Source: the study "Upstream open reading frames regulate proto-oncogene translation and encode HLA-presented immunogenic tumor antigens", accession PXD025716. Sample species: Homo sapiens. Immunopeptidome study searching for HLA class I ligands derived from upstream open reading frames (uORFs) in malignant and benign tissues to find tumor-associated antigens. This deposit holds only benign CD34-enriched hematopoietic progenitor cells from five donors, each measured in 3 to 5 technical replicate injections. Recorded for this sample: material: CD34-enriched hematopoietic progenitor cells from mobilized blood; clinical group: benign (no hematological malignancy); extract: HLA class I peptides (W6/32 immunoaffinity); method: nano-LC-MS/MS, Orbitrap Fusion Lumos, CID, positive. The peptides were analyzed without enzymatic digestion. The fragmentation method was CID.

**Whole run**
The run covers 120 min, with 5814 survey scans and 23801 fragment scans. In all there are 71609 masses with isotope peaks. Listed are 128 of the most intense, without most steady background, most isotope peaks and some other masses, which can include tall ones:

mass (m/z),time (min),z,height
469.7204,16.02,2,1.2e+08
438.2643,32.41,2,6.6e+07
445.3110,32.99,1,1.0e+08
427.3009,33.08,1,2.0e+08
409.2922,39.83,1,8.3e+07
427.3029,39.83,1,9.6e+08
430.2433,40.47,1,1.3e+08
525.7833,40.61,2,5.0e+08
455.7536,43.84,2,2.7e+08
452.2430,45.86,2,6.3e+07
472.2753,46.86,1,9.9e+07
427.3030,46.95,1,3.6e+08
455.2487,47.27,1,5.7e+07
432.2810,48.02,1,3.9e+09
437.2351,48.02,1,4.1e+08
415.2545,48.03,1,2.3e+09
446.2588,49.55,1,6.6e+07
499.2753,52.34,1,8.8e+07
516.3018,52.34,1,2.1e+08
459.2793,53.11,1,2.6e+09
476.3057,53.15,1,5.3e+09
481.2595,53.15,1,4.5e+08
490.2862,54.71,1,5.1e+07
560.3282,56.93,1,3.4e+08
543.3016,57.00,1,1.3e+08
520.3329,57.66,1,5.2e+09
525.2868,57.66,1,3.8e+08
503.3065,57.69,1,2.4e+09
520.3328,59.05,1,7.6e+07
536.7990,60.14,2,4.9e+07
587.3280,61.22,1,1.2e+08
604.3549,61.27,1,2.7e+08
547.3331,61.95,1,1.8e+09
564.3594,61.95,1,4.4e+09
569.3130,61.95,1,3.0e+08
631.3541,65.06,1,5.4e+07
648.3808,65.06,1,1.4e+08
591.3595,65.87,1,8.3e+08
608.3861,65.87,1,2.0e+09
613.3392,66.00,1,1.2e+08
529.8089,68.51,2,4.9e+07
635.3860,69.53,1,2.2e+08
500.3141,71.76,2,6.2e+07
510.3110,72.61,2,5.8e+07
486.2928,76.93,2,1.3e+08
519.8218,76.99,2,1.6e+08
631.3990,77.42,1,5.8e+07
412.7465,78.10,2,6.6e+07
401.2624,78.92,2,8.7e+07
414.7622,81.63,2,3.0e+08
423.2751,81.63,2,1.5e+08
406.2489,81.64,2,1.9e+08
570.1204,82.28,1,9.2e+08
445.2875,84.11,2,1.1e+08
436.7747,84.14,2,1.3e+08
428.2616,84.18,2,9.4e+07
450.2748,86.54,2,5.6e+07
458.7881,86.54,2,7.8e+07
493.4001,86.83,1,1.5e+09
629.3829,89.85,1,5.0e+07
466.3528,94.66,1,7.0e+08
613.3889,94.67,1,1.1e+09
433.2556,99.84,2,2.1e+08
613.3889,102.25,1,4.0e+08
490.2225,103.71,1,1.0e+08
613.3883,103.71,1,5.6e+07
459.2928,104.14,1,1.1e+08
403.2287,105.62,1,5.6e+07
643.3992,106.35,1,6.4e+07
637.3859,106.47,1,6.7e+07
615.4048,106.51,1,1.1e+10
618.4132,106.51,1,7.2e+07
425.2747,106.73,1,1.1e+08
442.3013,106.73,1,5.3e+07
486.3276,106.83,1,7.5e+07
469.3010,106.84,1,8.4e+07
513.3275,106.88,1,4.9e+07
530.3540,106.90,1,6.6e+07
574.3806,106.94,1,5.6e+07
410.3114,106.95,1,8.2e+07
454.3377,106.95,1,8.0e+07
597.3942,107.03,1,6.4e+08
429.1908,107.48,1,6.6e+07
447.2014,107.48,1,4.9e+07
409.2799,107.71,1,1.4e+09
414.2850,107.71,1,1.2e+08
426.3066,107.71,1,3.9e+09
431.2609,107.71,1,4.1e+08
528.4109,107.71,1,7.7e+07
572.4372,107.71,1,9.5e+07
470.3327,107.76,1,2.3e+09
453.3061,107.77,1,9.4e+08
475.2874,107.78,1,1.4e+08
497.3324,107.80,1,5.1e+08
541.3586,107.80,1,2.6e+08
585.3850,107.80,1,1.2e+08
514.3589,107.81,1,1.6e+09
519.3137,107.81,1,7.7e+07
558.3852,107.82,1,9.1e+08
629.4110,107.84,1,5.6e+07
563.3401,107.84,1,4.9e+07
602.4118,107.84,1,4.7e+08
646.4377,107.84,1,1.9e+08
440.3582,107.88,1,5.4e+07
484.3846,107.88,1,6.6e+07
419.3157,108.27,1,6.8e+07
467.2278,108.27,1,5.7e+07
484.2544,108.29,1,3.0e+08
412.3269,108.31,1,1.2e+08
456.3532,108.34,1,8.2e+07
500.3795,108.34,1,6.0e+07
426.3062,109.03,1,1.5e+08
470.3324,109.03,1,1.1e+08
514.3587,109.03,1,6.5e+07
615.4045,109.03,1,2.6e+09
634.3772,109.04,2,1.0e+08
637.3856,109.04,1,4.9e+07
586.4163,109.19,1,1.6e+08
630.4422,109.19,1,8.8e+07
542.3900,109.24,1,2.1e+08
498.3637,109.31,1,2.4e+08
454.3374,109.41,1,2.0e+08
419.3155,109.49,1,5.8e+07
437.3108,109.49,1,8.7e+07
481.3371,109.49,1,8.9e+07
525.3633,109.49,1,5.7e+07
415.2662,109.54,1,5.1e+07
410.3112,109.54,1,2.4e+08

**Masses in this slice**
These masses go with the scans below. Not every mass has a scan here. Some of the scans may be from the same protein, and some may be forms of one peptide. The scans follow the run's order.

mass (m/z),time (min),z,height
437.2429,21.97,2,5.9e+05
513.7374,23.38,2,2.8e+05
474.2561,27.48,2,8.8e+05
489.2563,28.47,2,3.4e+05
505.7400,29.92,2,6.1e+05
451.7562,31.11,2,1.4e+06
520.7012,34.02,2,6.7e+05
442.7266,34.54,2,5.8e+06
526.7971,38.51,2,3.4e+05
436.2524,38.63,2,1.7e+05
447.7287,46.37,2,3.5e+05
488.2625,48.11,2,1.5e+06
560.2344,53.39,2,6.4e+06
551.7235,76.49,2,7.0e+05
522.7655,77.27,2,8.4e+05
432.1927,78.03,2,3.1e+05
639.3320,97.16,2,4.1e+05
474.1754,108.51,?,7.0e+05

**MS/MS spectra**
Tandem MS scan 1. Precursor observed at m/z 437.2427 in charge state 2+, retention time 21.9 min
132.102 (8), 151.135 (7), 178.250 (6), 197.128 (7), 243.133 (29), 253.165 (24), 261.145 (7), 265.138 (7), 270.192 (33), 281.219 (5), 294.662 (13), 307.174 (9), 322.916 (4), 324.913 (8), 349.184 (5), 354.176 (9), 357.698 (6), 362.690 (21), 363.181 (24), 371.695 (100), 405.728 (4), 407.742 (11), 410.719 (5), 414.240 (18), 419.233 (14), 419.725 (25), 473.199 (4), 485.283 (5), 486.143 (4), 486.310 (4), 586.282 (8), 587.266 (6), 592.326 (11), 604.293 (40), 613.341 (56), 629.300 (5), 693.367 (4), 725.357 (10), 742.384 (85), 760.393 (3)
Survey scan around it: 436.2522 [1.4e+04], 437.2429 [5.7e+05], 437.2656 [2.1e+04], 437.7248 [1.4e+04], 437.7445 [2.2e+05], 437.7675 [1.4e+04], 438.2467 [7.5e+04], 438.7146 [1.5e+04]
Top candidate: LRSQQEL - fair
Annotation: 132.102 [y(1)], 243.133 [y(2)-H2O], 253.165 [b(2)-NH3], 261.145 [y(2)], 270.192 [b(2)], 307.174 [b(5)++], 362.690 [b(6)-H2O++], 363.181 [b(6)-NH3++], 371.695 [b(6)++], 473.199 [int SQQE], 485.283 [b(4)], 586.282 [y(5)-H2O], 587.266 [y(5)-NH3], 604.293 [y(5)], 613.341 [b(5)], 725.357 [b(6)-NH3], 742.384 [b(6)], 760.393 [y(6)]

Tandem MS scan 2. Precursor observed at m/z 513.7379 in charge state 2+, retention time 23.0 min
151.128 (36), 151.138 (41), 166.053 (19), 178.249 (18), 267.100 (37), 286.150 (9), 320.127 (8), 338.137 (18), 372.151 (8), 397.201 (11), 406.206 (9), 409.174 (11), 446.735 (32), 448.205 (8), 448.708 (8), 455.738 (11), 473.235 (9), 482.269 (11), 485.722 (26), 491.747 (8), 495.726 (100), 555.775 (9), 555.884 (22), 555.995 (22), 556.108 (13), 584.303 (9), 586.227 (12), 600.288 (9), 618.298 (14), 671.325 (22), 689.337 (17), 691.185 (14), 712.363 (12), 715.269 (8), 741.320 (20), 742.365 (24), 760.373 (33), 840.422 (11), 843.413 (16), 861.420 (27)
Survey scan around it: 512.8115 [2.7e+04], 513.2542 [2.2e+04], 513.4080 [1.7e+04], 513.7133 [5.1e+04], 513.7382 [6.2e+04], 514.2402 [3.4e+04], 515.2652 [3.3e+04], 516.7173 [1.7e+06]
Top candidate: ERFGQAATM(ox) - firm
Protein: Non-POU domain-containing octamer-binding protein (NONO, Q15233)
Annotation: 166.053 [y(1)], 267.100 [y(2)], 286.150 [b(2)], 320.127 [y(3)-H2O], 338.137 [y(3)], 409.174 [y(4)], 473.235 [y(5)-CH4SO], 600.288 [b(5)-H2O], 618.298 [b(5)], 671.325 [b(6)-H2O], 689.337 [b(6)], 741.320 [y(7)], 742.365 [b(7)-H2O], 760.373 [b(7)], 843.413 [b(8)-H2O], 861.420 [b(8)]

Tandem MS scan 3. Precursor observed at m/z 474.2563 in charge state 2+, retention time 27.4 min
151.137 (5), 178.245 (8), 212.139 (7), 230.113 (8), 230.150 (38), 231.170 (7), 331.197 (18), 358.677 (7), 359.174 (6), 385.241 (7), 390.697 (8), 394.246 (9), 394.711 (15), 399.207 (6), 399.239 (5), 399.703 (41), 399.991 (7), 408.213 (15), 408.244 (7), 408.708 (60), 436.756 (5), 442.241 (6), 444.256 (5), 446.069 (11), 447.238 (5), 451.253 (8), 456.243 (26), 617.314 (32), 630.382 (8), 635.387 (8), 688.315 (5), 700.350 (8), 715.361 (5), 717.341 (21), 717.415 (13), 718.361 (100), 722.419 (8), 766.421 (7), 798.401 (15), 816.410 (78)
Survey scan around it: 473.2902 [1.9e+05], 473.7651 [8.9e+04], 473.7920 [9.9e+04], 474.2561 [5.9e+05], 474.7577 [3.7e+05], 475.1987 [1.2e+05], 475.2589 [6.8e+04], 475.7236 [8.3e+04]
Top candidate: TKTPSSDVL - firm
Protein: Histone-binding protein RBBP4 (RBBP4, Q09028) (or a close relative)
Annotation: 212.139 [b(2)-H2O], 230.150 [b(2)], 231.170 [y(2)], 331.197 [b(3)], 359.174 [b(7)++], 399.703 [b(8)-H2O++], 408.708 [b(8)++], 617.314 [y(6)], 700.350 [y(7)-H2O], 717.341 [b(7)], 718.361 [y(7)], 798.401 [b(8)-H2O], 816.410 [b(8)]

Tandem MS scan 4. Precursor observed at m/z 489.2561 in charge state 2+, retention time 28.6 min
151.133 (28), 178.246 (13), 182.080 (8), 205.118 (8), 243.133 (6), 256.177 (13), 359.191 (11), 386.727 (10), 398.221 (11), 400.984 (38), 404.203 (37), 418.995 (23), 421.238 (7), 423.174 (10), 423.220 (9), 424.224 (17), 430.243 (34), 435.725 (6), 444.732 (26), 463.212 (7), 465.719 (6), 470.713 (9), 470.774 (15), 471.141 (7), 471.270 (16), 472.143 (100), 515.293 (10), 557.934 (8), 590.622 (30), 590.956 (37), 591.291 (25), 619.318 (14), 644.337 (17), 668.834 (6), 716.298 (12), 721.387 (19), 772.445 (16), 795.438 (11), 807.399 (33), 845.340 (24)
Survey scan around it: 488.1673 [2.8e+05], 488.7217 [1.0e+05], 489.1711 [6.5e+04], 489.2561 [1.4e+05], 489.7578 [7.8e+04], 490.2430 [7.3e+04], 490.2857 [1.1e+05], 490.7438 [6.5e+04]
Top candidate: GLYERPTAA - firm
Protein: Zinc finger protein Gfi-1 (GFI1, Q99684)
Annotation: 359.191 [y(4)], 404.203 [y(7)++], 435.725 [b(8)-H2O++], 444.732 [b(8)++], 515.293 [y(5)], 619.318 [b(5)], 644.337 [y(6)], 807.399 [y(7)]

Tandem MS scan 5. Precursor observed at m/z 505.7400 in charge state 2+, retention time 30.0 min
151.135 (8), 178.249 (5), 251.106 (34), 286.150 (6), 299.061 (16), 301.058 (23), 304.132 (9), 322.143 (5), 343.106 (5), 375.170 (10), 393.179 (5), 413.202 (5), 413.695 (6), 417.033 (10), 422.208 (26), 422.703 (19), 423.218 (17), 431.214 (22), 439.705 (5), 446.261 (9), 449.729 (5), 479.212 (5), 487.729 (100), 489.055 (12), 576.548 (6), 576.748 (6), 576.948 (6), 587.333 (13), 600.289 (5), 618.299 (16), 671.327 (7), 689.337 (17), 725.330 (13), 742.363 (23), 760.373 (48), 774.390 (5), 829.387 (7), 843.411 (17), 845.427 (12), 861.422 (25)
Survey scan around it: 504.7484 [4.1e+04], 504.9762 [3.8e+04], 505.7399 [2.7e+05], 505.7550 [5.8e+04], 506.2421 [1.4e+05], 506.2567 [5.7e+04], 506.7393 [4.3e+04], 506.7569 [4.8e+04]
Against scan 2, the neutral mass is about 16.00 Da lighter. The peaks in common include scan 2's b(2), b(5), b(6), b(7) and b(8). Moved by the same mass: that scan's y(2) to 251.106, y(3) to 322.143, y(4) to 393.179, y(7) to 725.330.
Top candidate: ERFGQAATM - firm
Protein: Non-POU domain-containing octamer-binding protein (NONO, Q15233)
Annotation: 251.106 [y(2)], 286.150 [b(2)], 304.132 [y(3)-H2O], 322.143 [y(3)], 375.170 [y(4)-H2O], 393.179 [y(4)], 422.208 [b(8)-H2O++], 422.703 [b(8)-NH3++], 431.214 [b(8)++], 600.289 [b(5)-H2O], 618.299 [b(5)], 671.327 [b(6)-H2O], 689.337 [b(6)], 725.330 [y(7)], 742.363 [b(7)-H2O], 760.373 [b(7)], 843.411 [b(8)-H2O], 861.422 [b(8)]

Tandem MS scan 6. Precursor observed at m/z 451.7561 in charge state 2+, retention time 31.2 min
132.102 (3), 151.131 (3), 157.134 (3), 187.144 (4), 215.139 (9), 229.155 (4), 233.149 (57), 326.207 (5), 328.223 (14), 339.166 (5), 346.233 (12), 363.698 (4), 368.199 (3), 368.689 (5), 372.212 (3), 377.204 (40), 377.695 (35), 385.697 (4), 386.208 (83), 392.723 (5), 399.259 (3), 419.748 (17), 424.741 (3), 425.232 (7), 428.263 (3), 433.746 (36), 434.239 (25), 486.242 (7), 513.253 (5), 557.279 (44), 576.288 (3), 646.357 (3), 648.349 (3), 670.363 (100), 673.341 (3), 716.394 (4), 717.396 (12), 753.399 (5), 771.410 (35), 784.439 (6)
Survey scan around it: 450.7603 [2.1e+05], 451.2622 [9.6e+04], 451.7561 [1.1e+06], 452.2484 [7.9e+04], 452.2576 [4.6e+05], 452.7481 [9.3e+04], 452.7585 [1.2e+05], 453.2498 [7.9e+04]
Top candidate: NRNTALTL - firm
Protein: Ankyrin repeat and KH domain-containing protein 1 (ANKHD1, Q8IWZ3) (or a close relative)
Annotation: 132.102 [y(1)], 215.139 [y(2)-H2O], 233.149 [y(2)], 328.223 [y(3)-H2O], 346.233 [y(3)], 377.204 [b(7)-H2O++], 377.695 [b(7)-NH3++], 386.208 [b(7)++], 399.259 [y(4)-H2O], 486.242 [b(4)], 557.279 [b(5)], 670.363 [b(6)], 753.399 [b(7)-H2O], 771.410 [b(7)]

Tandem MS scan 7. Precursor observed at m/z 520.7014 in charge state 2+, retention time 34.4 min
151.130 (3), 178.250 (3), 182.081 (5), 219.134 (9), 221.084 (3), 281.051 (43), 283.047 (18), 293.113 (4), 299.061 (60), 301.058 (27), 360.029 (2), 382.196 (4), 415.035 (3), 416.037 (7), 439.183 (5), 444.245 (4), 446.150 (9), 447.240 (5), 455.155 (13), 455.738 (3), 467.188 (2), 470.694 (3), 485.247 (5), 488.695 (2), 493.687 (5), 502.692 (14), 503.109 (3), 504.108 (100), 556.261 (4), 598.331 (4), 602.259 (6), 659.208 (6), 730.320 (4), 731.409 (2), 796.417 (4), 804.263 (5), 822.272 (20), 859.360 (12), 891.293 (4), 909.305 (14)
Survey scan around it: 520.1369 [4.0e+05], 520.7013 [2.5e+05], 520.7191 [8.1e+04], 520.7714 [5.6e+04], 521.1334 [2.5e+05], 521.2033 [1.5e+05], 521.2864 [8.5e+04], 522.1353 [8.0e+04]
Top candidate: DHM(ox)DGSYSL - good
Protein: Actin-binding protein WASF1 (WASF1, Q92558)
Annotation: 219.134 [y(2)], 382.196 [y(3)], 446.150 [b(8)-H2O++], 455.155 [b(8)++], 659.208 [b(6)], 804.263 [b(7)-H2O], 822.272 [b(7)], 891.293 [b(8)-H2O], 909.305 [b(8)]

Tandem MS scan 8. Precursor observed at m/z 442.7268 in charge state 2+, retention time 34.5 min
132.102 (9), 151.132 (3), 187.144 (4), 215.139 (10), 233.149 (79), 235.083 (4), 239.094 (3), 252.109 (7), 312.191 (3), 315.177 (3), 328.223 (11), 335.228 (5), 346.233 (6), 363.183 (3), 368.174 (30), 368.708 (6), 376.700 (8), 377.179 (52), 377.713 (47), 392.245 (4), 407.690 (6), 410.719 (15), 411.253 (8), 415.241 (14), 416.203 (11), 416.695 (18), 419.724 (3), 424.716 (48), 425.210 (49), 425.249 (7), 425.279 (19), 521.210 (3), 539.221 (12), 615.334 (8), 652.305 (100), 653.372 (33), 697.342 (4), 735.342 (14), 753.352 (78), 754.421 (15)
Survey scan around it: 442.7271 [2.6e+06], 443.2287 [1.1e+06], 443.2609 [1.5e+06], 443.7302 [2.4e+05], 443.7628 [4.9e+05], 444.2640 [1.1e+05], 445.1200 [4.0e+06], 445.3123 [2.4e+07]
Top candidate: NHDTALTL - good; alternatively HNGTELTL - speculative
Another sequence also explains some of the peaks.
Protein: Ankyrin repeat and KH domain-containing protein 1 (ANKHD1, Q8IWZ3) (or a close relative)
Annotation for the first candidate: 132.102 [y(1)], 215.139 [y(2)-H2O], 233.149 [y(2)], 235.083 [b(2)-NH3], 252.109 [b(2)], 328.223 [y(3)-H2O], 346.233 [y(3)], 368.174 [b(7)-H2O++], 376.700 [y(7)-H2O++], 377.179 [b(7)++], 521.210 [b(5)-H2O], 539.221 [b(5)], 615.334 [y(6)-H2O], 652.305 [b(6)], 735.342 [b(7)-H2O], 753.352 [b(7)]

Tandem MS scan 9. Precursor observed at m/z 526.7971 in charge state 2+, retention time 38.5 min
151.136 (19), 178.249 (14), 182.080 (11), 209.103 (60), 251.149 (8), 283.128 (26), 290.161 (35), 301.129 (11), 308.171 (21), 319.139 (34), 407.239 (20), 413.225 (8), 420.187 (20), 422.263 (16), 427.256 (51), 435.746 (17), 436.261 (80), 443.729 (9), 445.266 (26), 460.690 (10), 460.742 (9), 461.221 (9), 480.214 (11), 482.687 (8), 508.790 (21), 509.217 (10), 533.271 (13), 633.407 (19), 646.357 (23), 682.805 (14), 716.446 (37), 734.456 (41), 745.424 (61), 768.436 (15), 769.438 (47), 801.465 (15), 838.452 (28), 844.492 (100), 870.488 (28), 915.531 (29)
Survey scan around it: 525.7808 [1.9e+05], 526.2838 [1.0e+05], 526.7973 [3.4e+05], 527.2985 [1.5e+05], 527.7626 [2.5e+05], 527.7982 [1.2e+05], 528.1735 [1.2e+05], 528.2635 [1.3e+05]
Top candidate: HAVVLLTHY - firm
Protein: Sestrin-1 (SESN1, Q9Y6P5)
Annotation: 182.080 [y(1)], 209.103 [b(2)], 290.161 [b(3)-H2O], 301.129 [y(2)-H2O], 308.171 [b(3)], 319.139 [y(2)], 407.239 [b(4)], 420.187 [y(3)], 427.256 [b(8)-H2O++], 436.261 [b(8)++], 533.271 [y(4)], 633.407 [b(6)], 646.357 [y(5)], 716.446 [b(7)-H2O], 734.456 [b(7)], 745.424 [y(6)], 844.492 [y(7)], 915.531 [y(8)]

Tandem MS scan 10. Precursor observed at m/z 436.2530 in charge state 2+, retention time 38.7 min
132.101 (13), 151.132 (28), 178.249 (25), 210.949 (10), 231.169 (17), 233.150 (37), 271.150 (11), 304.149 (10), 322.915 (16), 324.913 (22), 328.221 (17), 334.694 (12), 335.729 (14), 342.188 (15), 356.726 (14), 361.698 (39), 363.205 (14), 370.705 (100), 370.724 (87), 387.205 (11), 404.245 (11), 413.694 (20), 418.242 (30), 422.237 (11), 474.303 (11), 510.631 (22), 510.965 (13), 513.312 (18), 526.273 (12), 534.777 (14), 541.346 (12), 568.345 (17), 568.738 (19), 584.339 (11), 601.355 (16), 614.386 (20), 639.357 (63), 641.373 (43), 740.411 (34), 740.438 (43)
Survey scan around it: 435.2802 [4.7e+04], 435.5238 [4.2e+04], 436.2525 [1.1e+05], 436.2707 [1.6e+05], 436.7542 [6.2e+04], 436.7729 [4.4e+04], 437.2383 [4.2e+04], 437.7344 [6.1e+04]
Top candidate: NRAPSLTL - firm
Protein: TLC domain-containing protein 3A (TLCD3A, Q8TBR7)
Annotation: 132.101 [y(1)], 233.150 [y(2)], 271.150 [b(2)], 328.221 [y(3)-H2O], 342.188 [b(3)], 361.698 [b(7)-H2O++], 370.705 [b(7)++], 526.273 [b(5)], 601.355 [y(6)], 639.357 [b(6)], 740.411 [b(7)]

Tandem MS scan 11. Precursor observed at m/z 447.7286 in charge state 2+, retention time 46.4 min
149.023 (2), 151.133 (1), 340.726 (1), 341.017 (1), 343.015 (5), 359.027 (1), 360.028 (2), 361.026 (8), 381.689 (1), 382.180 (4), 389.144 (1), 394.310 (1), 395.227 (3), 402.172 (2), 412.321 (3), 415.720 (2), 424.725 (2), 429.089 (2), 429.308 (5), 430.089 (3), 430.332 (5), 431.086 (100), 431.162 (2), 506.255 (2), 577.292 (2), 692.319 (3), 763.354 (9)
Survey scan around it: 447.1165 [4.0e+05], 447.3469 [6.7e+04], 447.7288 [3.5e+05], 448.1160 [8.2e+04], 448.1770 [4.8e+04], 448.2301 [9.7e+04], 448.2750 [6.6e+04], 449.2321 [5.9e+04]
Top candidate: MRAFADAL - good
Protein: T-complex protein 1 subunit epsilon (CCT5, P48643)
Annotation: 382.180 [b(7)++], 506.255 [b(4)], 577.292 [b(5)], 692.319 [b(6)], 763.354 [b(7)]

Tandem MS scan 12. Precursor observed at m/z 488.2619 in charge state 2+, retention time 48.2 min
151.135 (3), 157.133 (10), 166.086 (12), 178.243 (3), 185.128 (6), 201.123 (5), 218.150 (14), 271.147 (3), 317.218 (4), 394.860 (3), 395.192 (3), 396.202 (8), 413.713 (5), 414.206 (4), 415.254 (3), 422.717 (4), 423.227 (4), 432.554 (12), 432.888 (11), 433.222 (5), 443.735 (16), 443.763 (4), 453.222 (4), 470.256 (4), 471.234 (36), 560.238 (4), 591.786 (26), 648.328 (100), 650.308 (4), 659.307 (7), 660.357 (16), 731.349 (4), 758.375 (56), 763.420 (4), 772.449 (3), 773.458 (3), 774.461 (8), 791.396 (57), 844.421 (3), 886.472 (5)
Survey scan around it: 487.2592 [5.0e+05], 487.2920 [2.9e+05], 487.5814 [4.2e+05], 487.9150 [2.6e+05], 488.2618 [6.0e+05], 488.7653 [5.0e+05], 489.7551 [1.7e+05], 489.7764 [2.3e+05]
Top candidate: ALMDEVVKA - firm
Protein: Phosphoglycerate kinase 1 (PGK1, P00558)
Annotation: 157.133 [a(2)], 185.128 [b(2)], 201.123 [y(2)-NH3], 218.150 [y(2)], 317.218 [y(3)], 396.202 [y(7)++], 443.735 [b(8)++], 560.238 [b(5)], 659.307 [b(6)], 660.357 [y(6)], 758.375 [b(7)], 791.396 [y(7)], 886.472 [b(8)]

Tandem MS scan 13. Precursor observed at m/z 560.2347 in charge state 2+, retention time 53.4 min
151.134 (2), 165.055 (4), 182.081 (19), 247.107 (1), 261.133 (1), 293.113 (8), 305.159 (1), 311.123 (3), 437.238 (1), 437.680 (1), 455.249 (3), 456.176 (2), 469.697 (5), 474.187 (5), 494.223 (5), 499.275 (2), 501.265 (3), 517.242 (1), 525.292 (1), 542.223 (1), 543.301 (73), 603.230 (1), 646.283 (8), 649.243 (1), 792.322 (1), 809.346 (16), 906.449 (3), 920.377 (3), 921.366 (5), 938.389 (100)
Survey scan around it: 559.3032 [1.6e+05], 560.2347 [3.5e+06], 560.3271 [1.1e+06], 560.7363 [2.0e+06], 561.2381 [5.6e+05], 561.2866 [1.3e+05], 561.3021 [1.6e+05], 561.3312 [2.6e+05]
Top candidate: QPGSFEYEY - firm
Protein: Non-POU domain-containing octamer-binding protein (NONO, Q15233)
Annotation: 182.081 [y(1)], 293.113 [y(2)-H2O], 311.123 [y(2)], 456.176 [y(3)-H2O], 474.187 [y(3)], 517.242 [b(5)], 603.230 [y(4)], 646.283 [b(6)], 792.322 [b(7)-NH3], 809.346 [b(7)], 920.377 [b(8)-H2O], 921.366 [b(8)-NH3], 938.389 [b(8)]

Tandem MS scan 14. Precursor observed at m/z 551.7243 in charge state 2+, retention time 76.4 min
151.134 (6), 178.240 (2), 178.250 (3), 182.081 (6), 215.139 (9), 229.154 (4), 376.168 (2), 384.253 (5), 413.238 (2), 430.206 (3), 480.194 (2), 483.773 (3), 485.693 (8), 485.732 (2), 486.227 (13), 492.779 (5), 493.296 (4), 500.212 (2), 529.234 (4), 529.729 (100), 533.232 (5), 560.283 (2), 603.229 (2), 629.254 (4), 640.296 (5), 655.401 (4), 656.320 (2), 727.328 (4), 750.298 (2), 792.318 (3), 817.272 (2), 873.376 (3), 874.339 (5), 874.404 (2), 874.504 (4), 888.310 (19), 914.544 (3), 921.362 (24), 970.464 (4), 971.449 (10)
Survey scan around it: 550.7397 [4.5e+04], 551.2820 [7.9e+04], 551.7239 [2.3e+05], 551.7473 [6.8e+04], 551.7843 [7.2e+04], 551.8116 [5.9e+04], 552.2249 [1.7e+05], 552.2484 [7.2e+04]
Against scan 13, this peptide measures about 17.02 Da lighter. Recurring here: that scan's y(1) and y(4). Moved by the same mass: that scan's b(5) to 500.212, b(6) to 629.254, b(7) to 792.318, b(8) to 921.362.
Top candidate: (pyro)-QPGSFEYEY - good
Protein: Non-POU domain-containing octamer-binding protein (NONO, Q15233)
Annotation: 182.081 [y(1)], 500.212 [b(5)], 603.229 [y(4)], 629.254 [b(6)], 750.298 [y(5)], 792.318 [b(7)], 921.362 [b(8)]

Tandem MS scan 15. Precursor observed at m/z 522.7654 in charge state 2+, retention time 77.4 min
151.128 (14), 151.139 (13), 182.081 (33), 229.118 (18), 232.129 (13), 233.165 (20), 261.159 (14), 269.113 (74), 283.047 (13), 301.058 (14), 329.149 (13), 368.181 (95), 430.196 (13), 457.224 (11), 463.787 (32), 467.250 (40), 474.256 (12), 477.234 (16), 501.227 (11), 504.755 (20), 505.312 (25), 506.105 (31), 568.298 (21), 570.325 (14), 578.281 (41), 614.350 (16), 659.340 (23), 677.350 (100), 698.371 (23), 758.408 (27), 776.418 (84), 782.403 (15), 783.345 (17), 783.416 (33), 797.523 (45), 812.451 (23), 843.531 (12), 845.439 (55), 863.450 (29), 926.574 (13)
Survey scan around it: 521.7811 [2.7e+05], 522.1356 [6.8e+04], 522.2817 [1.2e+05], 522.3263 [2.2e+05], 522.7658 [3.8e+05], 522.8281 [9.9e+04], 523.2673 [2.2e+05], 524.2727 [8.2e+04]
Top candidate: TFDLTVVSY - firm
Protein: Intermembrane lipid transfer protein VPS13C (VPS13C, Q709C8)
Annotation: 182.081 [y(1)], 229.118 [int DL], 269.113 [y(2)], 368.181 [y(3)], 467.250 [y(4)], 477.234 [b(4)], 568.298 [y(5)], 578.281 [b(5)], 659.340 [b(6)-H2O], 677.350 [b(6)], 758.408 [b(7)-H2O], 776.418 [b(7)], 845.439 [b(8)-H2O], 863.450 [b(8)]

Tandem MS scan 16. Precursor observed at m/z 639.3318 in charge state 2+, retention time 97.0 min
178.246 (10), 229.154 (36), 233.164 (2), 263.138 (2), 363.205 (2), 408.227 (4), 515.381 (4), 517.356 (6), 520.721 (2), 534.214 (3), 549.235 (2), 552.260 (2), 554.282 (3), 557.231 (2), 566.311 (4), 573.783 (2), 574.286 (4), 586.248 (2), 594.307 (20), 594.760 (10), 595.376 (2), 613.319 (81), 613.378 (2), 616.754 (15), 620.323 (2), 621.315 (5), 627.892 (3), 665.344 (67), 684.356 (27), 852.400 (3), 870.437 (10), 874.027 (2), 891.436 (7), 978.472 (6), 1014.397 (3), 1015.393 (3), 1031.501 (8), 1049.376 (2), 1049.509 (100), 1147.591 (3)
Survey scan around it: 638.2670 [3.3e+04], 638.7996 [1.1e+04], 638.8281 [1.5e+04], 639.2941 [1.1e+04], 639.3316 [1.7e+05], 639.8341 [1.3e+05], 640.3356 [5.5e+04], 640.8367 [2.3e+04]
Top candidate: FIFWAPESAPL - firm
Protein: Cofilin-1 (CFL1, P23528) (or a close relative)
Annotation: 229.154 [y(2)], 233.164 [a(2)], 408.227 [b(3)], 566.311 [a(4)], 594.307 [b(4)], 613.319 [y(6)], 665.344 [b(5)], 684.356 [y(7)], 870.437 [y(8)], 891.436 [b(7)], 978.472 [b(8)], 1031.501 [b(9)-H2O], 1049.509 [b(9)]

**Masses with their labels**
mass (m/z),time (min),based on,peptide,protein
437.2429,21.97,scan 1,LRSQQEL (uncertain),-
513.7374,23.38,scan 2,ERFGQAATM(ox),NONO
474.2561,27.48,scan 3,TKTPSSDVL,RBBP4 (or a close relative)
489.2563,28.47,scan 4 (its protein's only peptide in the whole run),GLYERPTAA,GFI1 (rests on one peptide)
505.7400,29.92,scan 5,ERFGQAATM,NONO
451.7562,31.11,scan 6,NRNTALTL,ANKHD1 (or a close relative)
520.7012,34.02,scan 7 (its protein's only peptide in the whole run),DHM(ox)DGSYSL,WASF1 (rests on one peptide)
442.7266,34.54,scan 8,NHDTALTL,ANKHD1 (or a close relative)
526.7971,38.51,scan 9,HAVVLLTHY,SESN1
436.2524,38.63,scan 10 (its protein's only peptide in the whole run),NRAPSLTL,TLCD3A (rests on one peptide)
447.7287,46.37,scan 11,MRAFADAL,CCT5
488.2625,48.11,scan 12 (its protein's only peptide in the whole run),ALMDEVVKA,PGK1 (rests on one peptide)
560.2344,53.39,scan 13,QPGSFEYEY,NONO
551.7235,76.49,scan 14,(pyro)-QPGSFEYEY,NONO
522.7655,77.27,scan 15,TFDLTVVSY,VPS13C
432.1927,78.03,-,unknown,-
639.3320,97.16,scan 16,FIFWAPESAPL,CFL1 (or a close relative)
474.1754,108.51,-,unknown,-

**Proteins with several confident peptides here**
- Scans 2, 5, 13 and 14: 2 peptides of Non-POU domain-containing octamer-binding protein (NONO, Q15233). These scans cover residues 259-267 and 433-441 of its 471 residues.
- Scans 6 and 8: 2 peptides of Ankyrin repeat and KH domain-containing protein 1 (ANKHD1, Q8IWZ3). These scans cover residues 1054-1061 and 1223-1230 of its 2542 residues. Each could also come from a close relative.